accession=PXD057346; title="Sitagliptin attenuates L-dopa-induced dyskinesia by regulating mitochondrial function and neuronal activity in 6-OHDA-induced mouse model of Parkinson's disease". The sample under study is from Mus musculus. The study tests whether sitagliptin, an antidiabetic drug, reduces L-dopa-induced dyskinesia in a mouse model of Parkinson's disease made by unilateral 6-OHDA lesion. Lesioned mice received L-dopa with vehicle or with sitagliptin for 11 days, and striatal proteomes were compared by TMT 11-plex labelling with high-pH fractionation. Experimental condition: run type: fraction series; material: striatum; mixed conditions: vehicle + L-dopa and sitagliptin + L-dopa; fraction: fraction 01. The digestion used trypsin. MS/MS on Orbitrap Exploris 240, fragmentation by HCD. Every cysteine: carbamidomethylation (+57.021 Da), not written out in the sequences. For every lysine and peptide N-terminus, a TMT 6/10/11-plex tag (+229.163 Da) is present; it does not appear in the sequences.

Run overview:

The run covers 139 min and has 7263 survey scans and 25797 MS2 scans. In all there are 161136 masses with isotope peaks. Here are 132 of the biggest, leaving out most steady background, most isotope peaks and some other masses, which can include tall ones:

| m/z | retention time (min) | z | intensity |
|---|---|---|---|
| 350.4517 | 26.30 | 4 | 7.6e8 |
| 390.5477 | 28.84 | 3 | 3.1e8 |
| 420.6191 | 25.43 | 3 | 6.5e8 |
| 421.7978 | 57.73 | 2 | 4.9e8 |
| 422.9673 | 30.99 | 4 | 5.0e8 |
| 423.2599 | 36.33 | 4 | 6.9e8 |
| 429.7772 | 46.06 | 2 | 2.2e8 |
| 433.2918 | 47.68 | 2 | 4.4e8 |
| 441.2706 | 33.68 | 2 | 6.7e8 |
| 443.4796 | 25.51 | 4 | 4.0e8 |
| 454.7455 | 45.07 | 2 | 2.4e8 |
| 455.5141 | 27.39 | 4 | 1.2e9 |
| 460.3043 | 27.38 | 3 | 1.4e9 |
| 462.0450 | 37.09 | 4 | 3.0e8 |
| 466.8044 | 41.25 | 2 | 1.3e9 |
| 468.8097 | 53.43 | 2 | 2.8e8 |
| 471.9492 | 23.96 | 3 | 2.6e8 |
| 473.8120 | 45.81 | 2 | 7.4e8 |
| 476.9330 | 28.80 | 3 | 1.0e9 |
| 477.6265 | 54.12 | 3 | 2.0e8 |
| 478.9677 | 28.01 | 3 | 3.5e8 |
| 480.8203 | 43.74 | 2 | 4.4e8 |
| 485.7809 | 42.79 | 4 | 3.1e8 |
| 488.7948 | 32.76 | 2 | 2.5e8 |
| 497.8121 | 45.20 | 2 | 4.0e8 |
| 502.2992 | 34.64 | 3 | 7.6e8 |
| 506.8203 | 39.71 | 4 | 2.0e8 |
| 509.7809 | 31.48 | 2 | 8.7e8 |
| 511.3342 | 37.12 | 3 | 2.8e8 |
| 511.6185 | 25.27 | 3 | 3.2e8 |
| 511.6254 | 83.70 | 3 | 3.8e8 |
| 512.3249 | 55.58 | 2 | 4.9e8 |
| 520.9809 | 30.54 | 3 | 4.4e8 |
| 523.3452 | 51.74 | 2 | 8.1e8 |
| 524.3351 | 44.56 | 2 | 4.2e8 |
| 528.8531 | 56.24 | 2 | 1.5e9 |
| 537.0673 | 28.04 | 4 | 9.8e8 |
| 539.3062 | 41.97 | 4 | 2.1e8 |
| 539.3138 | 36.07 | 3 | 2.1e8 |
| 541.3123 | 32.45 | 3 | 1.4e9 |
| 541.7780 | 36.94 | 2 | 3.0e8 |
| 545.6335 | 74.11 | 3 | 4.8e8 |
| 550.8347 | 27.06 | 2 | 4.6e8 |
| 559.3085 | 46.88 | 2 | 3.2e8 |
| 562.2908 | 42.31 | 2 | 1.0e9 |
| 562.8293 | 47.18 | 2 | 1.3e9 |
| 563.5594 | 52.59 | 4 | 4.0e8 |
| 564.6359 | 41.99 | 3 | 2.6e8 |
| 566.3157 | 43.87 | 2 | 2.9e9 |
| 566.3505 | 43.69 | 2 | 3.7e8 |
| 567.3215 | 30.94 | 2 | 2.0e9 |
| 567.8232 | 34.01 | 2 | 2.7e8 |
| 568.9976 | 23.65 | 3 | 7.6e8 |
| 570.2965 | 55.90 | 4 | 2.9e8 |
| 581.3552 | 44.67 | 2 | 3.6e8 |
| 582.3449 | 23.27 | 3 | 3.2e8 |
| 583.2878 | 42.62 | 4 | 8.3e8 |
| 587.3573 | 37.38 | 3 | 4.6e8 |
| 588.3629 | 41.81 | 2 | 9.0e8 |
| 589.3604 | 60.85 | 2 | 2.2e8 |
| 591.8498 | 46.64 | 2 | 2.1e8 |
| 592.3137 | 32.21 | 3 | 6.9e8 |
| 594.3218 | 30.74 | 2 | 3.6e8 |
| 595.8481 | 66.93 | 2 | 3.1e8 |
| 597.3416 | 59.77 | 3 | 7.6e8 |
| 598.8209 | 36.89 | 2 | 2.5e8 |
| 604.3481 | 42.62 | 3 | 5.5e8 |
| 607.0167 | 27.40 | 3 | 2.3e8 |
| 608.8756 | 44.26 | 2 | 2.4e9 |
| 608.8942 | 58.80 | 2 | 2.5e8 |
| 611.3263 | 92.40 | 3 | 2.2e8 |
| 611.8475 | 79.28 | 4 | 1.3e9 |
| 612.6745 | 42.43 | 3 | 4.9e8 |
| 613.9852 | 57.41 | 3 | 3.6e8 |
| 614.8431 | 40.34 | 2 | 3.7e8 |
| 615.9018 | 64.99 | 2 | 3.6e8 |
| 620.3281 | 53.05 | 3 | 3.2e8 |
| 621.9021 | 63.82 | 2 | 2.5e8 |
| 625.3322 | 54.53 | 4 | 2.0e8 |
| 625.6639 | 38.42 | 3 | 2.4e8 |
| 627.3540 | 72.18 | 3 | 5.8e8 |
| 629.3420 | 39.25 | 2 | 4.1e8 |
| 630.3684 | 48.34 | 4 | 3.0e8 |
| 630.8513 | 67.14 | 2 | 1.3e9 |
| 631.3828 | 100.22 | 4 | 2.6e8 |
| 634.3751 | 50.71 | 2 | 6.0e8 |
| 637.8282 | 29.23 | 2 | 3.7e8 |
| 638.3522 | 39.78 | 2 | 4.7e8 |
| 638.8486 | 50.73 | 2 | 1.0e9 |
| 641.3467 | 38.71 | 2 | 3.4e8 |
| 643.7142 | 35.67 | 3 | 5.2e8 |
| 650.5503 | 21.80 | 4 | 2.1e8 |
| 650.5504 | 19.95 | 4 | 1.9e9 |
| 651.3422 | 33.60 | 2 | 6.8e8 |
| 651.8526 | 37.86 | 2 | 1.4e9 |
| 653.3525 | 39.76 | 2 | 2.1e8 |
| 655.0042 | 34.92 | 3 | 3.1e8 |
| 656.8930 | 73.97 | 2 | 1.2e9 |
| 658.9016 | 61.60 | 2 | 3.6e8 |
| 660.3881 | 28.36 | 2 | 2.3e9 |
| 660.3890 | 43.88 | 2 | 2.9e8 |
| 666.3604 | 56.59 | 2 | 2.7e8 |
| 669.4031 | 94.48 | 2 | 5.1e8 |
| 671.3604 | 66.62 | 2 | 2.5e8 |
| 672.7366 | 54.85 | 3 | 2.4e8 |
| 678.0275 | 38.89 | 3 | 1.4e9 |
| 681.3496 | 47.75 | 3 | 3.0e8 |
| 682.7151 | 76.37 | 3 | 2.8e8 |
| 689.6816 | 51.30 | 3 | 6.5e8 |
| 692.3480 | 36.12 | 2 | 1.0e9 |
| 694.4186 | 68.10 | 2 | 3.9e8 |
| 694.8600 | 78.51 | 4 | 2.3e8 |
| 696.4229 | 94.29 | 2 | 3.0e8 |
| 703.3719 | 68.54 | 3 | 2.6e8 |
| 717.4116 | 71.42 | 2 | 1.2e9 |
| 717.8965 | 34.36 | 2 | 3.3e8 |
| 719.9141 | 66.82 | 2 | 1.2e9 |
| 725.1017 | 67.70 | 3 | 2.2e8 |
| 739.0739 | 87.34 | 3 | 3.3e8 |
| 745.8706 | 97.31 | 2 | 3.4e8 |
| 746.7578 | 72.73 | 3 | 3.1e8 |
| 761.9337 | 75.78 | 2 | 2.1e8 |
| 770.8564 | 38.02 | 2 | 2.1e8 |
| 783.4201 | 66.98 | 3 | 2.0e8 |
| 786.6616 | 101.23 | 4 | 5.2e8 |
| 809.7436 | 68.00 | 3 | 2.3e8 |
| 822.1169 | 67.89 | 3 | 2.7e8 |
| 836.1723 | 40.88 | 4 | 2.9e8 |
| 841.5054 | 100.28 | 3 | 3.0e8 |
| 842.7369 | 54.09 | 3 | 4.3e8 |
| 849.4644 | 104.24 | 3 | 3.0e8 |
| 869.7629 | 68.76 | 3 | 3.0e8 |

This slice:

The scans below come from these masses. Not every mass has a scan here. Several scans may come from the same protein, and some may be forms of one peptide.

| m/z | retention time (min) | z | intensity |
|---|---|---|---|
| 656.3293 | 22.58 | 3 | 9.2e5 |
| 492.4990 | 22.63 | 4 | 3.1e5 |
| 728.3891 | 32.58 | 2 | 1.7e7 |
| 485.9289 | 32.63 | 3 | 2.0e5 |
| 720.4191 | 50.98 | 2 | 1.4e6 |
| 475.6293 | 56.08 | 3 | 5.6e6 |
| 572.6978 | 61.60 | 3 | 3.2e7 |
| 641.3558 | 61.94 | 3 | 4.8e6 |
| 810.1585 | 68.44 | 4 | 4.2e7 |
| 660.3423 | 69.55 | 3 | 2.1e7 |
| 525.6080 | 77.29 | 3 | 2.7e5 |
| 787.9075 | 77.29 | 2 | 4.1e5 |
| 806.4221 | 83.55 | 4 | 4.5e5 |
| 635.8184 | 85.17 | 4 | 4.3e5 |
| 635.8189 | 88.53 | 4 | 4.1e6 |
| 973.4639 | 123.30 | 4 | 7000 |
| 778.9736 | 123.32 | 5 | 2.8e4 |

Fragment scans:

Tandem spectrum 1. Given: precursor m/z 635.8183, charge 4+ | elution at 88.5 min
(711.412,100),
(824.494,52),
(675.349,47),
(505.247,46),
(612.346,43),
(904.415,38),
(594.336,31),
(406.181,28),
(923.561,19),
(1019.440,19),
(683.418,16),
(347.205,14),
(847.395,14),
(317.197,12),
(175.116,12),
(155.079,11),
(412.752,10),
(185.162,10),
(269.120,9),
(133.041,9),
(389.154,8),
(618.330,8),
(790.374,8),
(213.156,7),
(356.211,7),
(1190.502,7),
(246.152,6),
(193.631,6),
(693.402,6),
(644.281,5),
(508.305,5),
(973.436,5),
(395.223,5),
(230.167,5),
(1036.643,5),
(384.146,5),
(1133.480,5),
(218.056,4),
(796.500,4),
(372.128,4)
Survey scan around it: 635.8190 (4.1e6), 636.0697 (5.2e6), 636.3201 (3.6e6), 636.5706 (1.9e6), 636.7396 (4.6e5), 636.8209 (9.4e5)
Likeliest peptide: SPPTVLVICGPGNN(deam)GGDGLVCAR, almost certain, 98%
Protein: NAD(P)H-hydrate epimerase (Naxe, Q8K4Z3)
Assigned peaks: b5 (711.412), b6 (824.494), y6 (675.349), y4 (505.247), b4 (612.346), y9 (904.415), b4-H2O (594.336), y3 (406.181), b7 (923.561), y10 (1019.440), a5 (683.418), y8 (847.395), b1 (317.197), y1 (175.116), internal GP (155.079), internal VL-CO (185.162), internal PGN (269.120), C(cam) immonium (133.041), y3-NH3 (389.154), y5 (618.330), y7 (790.374), internal VL (213.156), y12 (1190.502), y2 (246.152), b5-H2O (693.402), y13(2+) (644.281), internal PPTVL (508.305), internal PPTV (395.223), intact tag (230.167), b8 (1036.643), internal PGNN(deam) (384.146), y11 (1133.480), internal CG (218.056), a6 (796.500), internal CGPG (372.128)

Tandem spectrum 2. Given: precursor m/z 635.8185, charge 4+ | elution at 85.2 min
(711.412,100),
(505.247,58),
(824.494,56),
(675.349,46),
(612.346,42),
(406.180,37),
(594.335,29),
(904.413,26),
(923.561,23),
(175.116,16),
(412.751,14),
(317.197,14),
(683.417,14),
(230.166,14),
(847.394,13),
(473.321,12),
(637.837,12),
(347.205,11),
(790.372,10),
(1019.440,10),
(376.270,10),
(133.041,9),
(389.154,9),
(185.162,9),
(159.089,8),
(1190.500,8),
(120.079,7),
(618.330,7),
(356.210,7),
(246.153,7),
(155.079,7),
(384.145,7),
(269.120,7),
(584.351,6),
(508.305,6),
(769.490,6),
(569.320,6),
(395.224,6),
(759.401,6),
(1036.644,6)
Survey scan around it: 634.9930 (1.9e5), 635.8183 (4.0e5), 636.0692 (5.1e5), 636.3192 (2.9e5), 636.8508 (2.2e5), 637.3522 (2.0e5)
Same precursor as scan 1, but 3 min earlier. The peaks in common include scan 1's y4, y5, y6, y7, y8, y9, y10 and y12.
Likeliest peptide: SPPTVLVICGPGNN(deam)GGDGLVCAR, highly likely, 95%
Protein: NAD(P)H-hydrate epimerase (Naxe, Q8K4Z3)
Assigned peaks: b5 (711.412), y4 (505.247), b6 (824.494), y6 (675.349), b4 (612.346), y3 (406.180), b4-H2O (594.335), y9 (904.413), b7 (923.561), y1 (175.116), b1 (317.197), a5 (683.417), intact tag (230.166), y8 (847.394), y7 (790.372), y10 (1019.440), C(cam) immonium (133.041), y3-NH3 (389.154), y12 (1190.500), y5 (618.330), y2 (246.153), internal GP (155.079), internal PGNN(deam) (384.145), internal PGN (269.120), a4 (584.351), internal PPTVL (508.305), internal PPTV (395.224), b8 (1036.644)

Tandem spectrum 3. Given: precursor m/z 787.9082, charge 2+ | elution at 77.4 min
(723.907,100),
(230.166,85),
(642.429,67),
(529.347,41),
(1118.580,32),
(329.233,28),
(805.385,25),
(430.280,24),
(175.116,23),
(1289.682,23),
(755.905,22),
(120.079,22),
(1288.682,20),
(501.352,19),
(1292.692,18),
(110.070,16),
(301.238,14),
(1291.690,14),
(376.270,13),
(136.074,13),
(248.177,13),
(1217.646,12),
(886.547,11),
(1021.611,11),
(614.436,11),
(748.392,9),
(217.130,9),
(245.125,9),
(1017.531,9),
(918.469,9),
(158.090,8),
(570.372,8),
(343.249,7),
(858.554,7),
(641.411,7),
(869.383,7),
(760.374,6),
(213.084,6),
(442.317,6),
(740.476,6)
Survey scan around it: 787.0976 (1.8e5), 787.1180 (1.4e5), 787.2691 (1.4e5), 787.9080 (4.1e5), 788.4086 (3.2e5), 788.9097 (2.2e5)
Likeliest peptide: VTVIPFYM(ox)GM(ox)R, almost certain, 99%
Protein: Polymerase delta-interacting protein 2 (Poldip2, Q91VA6)
Assigned peaks: intact tag (230.166), b4 (642.429), b3 (529.347), b1 (329.233), b2 (430.280), y1 (175.116), prec-CH4SO(2+) (755.905), F immonium (120.079), a3 (501.352), a1 (301.238), Y immonium (136.074), b6 (886.547), a4 (614.436), y1-NH3 (158.090), a6 (858.554), y7-CH4SO (869.383)

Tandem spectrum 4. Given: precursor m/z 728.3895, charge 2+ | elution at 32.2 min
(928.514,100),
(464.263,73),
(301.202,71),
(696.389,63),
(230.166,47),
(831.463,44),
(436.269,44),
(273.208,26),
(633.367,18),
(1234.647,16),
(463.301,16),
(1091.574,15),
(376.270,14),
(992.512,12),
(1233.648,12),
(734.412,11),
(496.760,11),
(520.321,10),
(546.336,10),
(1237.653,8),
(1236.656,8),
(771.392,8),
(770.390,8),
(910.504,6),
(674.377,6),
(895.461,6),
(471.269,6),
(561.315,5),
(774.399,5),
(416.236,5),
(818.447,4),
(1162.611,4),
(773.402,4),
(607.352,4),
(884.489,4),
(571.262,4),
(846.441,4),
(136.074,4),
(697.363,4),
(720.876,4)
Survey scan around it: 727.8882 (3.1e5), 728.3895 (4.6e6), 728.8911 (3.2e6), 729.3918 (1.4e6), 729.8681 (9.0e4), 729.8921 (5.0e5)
Likeliest peptide: AYPPTSM(ox)SK, almost certain, 99%
Protein: NAD(P)H-hydrate epimerase (Naxe, Q8K4Z3)
Assigned peaks: y7-CH4SO (928.514), b2 (464.263), b1 (301.202), prec-CH4SO(2+) (696.389), intact tag (230.166), y6-CH4SO (831.463), a2 (436.269), a1 (273.208), y4-CH4SO (633.367), y2 (463.301), y8-CH4SO (1091.574), y1 (376.270), y7 (992.512), y5-CH4SO (734.412), y7(2+) (496.760), y3-CH4SO (546.336), y6 (895.461), b3 (561.315), a6 (818.447), b6 (846.441), Y immonium (136.074), y4 (697.363)

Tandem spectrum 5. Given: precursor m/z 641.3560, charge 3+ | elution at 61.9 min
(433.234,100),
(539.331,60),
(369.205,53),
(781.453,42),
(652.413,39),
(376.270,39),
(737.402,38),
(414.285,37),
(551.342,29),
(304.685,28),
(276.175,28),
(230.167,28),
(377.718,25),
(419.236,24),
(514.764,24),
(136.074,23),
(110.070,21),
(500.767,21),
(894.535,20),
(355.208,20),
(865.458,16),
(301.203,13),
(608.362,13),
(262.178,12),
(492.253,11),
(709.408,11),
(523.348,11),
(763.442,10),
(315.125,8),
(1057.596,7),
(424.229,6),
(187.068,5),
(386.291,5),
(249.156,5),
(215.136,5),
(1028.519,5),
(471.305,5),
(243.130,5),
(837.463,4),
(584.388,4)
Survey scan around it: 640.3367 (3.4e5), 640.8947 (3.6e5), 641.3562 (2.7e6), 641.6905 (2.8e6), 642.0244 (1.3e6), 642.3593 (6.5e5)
Likeliest peptide: ALHGEQYLELYK, almost certain, 99%
Protein: Peroxisomal multifunctional enzyme type 2 (Hsd17b4, P51660)
Assigned peaks: b6(2+) (433.234), y2 (539.331), b5(2+) (369.205), y4 (781.453), y3 (652.413), y1 (376.270), b5 (737.402), b2 (414.285), b3 (551.342), b4(2+) (304.685), b3(2+) (276.175), intact tag (230.167), b7(2+) (514.764), Y immonium (136.074), H immonium (110.070), y5 (894.535), b6 (865.458), b1 (301.203), b4 (608.362), a5 (709.408), a3 (523.348), y4-H2O (763.442), internal GEQ (315.125), y6 (1057.596), b6-H2O(2+) (424.229), internal GE (187.068), a2 (386.291), internal LE-CO (215.136), b7 (1028.519), internal LE (243.130), a6 (837.463)

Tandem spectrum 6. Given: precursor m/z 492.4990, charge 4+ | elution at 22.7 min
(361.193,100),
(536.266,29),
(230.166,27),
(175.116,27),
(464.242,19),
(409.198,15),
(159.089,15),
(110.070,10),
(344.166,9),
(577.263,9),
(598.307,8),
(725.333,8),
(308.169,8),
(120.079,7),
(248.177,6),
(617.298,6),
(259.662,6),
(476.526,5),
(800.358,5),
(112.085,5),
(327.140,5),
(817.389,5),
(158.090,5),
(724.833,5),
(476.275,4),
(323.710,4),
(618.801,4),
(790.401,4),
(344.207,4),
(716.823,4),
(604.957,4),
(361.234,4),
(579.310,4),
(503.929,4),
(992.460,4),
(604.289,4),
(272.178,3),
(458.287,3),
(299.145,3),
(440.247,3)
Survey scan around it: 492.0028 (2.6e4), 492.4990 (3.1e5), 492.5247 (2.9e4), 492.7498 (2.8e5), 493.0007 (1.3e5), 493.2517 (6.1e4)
Likeliest peptide: NRDSDKTDTDWR, almost certain, 99%
Protein: Eukaryotic translation initiation factor 4B (Eif4b, Q8BGD9)
Assigned peaks: y2 (361.193), b10(3+) (536.266), intact tag (230.166), y1 (175.116), b8(3+) (464.242), b5(2+) (409.198), W immonium (159.089), y2-NH3 (344.166), y4 (577.263), b3-NH3 (598.307), y10-H2O(2+) (725.333), b3(2+) (308.169), b5-NH3 (800.358), R-NH3 immonium (112.085), b5 (817.389), y1-NH3 (158.090), b1 (344.207), b6-NH3(2+) (579.310)

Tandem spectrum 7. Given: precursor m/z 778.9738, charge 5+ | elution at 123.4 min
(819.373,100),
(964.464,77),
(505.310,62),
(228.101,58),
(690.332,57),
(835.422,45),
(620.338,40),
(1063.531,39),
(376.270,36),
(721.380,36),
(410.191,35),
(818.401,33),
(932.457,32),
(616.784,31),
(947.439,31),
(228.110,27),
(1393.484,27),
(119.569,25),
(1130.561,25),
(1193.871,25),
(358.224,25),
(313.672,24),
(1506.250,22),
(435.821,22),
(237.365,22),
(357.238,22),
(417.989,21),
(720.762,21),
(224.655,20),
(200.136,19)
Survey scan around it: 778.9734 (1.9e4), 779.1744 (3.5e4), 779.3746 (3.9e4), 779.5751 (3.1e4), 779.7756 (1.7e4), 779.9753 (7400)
Likeliest peptide: QM(ox)GQEIGNELDEQNEIIDDLANLVENTDEK, highly likely, 90%
Protein: Syntaxin-8 (Stx8, O88983)
Assigned peaks: b5 (819.373), y6 (964.464), y2 (505.310), b4 (690.332), y5 (835.422), y3 (620.338), y7 (1063.531), y1 (376.270), y4 (721.380), y5-NH3 (818.401), b6 (932.457), y6-NH3 (947.439), b1 (358.224)

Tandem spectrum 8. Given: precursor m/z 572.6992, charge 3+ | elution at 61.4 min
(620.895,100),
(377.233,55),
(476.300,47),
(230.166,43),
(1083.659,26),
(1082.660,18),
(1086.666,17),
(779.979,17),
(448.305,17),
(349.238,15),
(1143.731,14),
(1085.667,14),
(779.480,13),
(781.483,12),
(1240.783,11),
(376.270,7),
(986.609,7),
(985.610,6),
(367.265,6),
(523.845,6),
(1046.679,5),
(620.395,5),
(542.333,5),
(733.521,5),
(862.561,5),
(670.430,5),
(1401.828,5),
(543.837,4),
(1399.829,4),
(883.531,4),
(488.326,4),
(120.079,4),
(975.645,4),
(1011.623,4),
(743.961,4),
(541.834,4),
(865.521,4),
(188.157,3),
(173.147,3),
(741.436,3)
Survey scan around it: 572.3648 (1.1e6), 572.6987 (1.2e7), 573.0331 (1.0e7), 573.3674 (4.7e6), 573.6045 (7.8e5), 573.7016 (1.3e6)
Likeliest peptide: FVPPALEKK, almost certain, 99%
Protein: NAD(P)H-hydrate epimerase (Naxe, Q8K4Z3)
Assigned peaks: y7(2+) (620.895), b1 (377.233), b2 (476.300), intact tag (230.166), a2 (448.305), a1 (349.238), y6 (1143.731), y7 (1240.783), y1 (376.270), y2(2+) (367.265), y5(2+) (523.845), y5 (1046.679), y2 (733.521), y3 (862.561), y8(2+) (670.430), y4(2+) (488.326), F immonium (120.079), y4 (975.645), internal PPALEK (865.521), b5 (741.436)

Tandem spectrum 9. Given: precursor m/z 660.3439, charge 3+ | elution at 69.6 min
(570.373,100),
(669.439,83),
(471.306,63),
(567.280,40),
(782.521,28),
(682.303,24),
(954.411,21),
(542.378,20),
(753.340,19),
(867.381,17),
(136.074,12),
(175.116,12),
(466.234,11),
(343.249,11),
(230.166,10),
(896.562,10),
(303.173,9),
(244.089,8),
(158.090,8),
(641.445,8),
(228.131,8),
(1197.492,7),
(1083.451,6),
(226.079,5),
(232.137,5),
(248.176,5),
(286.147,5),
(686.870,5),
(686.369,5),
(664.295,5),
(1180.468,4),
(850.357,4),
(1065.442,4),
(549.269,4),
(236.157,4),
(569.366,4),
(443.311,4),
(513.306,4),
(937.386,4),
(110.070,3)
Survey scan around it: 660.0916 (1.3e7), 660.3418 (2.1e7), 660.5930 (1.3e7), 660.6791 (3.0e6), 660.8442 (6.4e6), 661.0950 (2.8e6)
Likeliest peptide: LQVVLNESNADTYAGR, almost certain, 99%
Protein: Structural maintenance of chromosomes flexible hinge domain-containing protein 1 (Smchd1, Q6P5D8)
Assigned peaks: b3 (570.373), b4 (669.439), b2 (471.306), y5 (567.280), b5 (782.521), y6 (682.303), y9 (954.411), a3 (542.378), y7 (753.340), y8 (867.381), Y immonium (136.074), y1 (175.116), y4 (466.234), b1 (343.249), intact tag (230.166), b6 (896.562), y3 (303.173), internal NE (244.089), y1-NH3 (158.090), a4 (641.445), internal QV (228.131), y11 (1197.492), y10 (1083.451), internal NE-H2O (226.079), y2 (232.137), y3-NH3 (286.147), y6-H2O (664.295), y11-NH3 (1180.468), y8-NH3 (850.357), y10-H2O (1065.442), y5-H2O (549.269), a2 (443.311), y9-NH3 (937.386)

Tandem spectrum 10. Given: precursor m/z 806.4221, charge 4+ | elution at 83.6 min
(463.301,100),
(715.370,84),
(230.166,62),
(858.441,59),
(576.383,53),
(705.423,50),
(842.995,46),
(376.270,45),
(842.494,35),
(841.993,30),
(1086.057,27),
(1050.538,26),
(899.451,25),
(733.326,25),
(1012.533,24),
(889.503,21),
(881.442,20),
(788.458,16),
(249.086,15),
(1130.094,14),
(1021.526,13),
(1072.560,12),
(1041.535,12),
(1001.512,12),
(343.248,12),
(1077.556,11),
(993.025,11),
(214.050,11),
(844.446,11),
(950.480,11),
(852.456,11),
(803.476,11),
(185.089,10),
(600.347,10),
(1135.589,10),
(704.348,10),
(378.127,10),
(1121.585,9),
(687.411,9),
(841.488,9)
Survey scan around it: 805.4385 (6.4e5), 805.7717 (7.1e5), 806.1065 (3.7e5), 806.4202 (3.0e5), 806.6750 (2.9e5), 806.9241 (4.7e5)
Likeliest peptide: IQEDPSLCGEKPSISAVTM(ox)ELSK, almost certain, 99%
Protein: COMM domain-containing protein 9 (Commd9, Q8K2Q0)
Assigned peaks: y2 (463.301), b4 (715.370), intact tag (230.166), b11(2+) (858.441), y3 (576.383), y4 (705.423), y1 (376.270), b16(2+) (1086.057), b15(2+) (1050.538), b6 (899.451), b7 (1012.533), y6-CH4SO (889.503), b6-H2O (881.442), y5-CH4SO (788.458), internal TM(ox) (249.086), b15-H2O(2+) (1041.535), b1 (343.248), b13(2+) (950.480), y5 (852.456), internal PS (185.089), b3 (600.347), b17(2+) (1135.589), internal CGEK (704.348), internal TM(ox)E (378.127), y4-H2O (687.411)

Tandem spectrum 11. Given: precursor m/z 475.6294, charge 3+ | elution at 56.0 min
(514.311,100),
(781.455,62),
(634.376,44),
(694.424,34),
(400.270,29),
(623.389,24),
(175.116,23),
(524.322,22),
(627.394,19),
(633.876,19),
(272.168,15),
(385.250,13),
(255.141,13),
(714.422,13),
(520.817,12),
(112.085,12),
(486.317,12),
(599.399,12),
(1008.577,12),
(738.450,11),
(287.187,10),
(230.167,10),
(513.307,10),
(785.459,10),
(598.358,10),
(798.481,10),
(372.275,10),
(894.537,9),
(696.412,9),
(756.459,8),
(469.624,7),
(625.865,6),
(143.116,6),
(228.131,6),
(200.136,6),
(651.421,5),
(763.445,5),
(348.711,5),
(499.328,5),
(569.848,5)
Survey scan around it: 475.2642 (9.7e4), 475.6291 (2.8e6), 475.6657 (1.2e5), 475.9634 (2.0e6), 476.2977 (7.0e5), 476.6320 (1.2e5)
Likeliest peptide: GLNISAVRLPR, almost certain, 99%
Protein: Eukaryotic translation initiation factor 4B (Eif4b, Q8BGD9)
Assigned peaks: b3 (514.311), y7-NH3 (781.455), y6-NH3 (694.424), b2 (400.270), y5-NH3 (623.389), y1 (175.116), y4-NH3 (524.322), b4 (627.394), y2 (272.168), y3 (385.250), y2-NH3 (255.141), b5 (714.422), b8(2+) (520.817), R-NH3 immonium (112.085), a3 (486.317), a4 (599.399), y9-NH3 (1008.577), b1 (287.187), intact tag (230.167), y9(2+) (513.307), b6 (785.459), y7 (798.481), a2 (372.275), y8-NH3 (894.537), b5-H2O (696.412), prec-H2O(3+) (469.624), internal LN (228.131), internal LN-CO (200.136), y10(2+) (569.848)

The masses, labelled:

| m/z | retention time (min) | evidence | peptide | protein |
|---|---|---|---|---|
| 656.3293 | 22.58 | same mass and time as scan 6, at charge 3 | NRDSDKTDTDWR | Eif4b |
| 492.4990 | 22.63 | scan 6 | NRDSDKTDTDWR | Eif4b |
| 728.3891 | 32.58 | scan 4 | AYPPTSM(ox)SK | Naxe |
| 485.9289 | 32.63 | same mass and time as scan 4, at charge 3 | AYPPTSM(ox)SK | Naxe |
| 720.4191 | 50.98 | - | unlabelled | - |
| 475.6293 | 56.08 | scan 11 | GLNISAVRLPR | Eif4b |
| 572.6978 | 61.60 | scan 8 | FVPPALEKK | Naxe |
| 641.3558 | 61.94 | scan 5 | ALHGEQYLELYK | Hsd17b4 |
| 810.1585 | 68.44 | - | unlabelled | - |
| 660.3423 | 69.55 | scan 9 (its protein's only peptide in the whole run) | LQVVLNESNADTYAGR | Smchd1 (rests on one peptide) |
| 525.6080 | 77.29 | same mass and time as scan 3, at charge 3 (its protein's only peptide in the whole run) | VTVIPFYM(ox)GM(ox)R | Poldip2 (rests on one peptide) |
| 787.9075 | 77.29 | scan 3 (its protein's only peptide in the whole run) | VTVIPFYM(ox)GM(ox)R | Poldip2 (rests on one peptide) |
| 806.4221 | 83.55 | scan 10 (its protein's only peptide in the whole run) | IQEDPSLCGEKPSISAVTM(ox)ELSK | Commd9 (rests on one peptide) |
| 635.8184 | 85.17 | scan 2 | SPPTVLVICGPGNN(deam)GGDGLVCAR | Naxe |
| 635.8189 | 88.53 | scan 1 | SPPTVLVICGPGNN(deam)GGDGLVCAR | Naxe |
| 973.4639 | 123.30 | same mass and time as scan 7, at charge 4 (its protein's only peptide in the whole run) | QM(ox)GQEIGNELDEQNEIIDDLANLVENTDEK | Stx8 (rests on one peptide) |
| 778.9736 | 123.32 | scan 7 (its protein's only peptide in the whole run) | QM(ox)GQEIGNELDEQNEIIDDLANLVENTDEK | Stx8 (rests on one peptide) |

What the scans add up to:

- Scans 1, 2, 4 and 8: 3 peptides of NAD(P)H-hydrate epimerase (Naxe, Q8K4Z3). These scans cover residues 92-123 and 256-264 of its 282 residues.
- Scans 6 and 11: 2 peptides of Eukaryotic translation initiation factor 4B (Eif4b, Q8BGD9). These scans cover residues 118-128 and 189-200 of its 611 residues.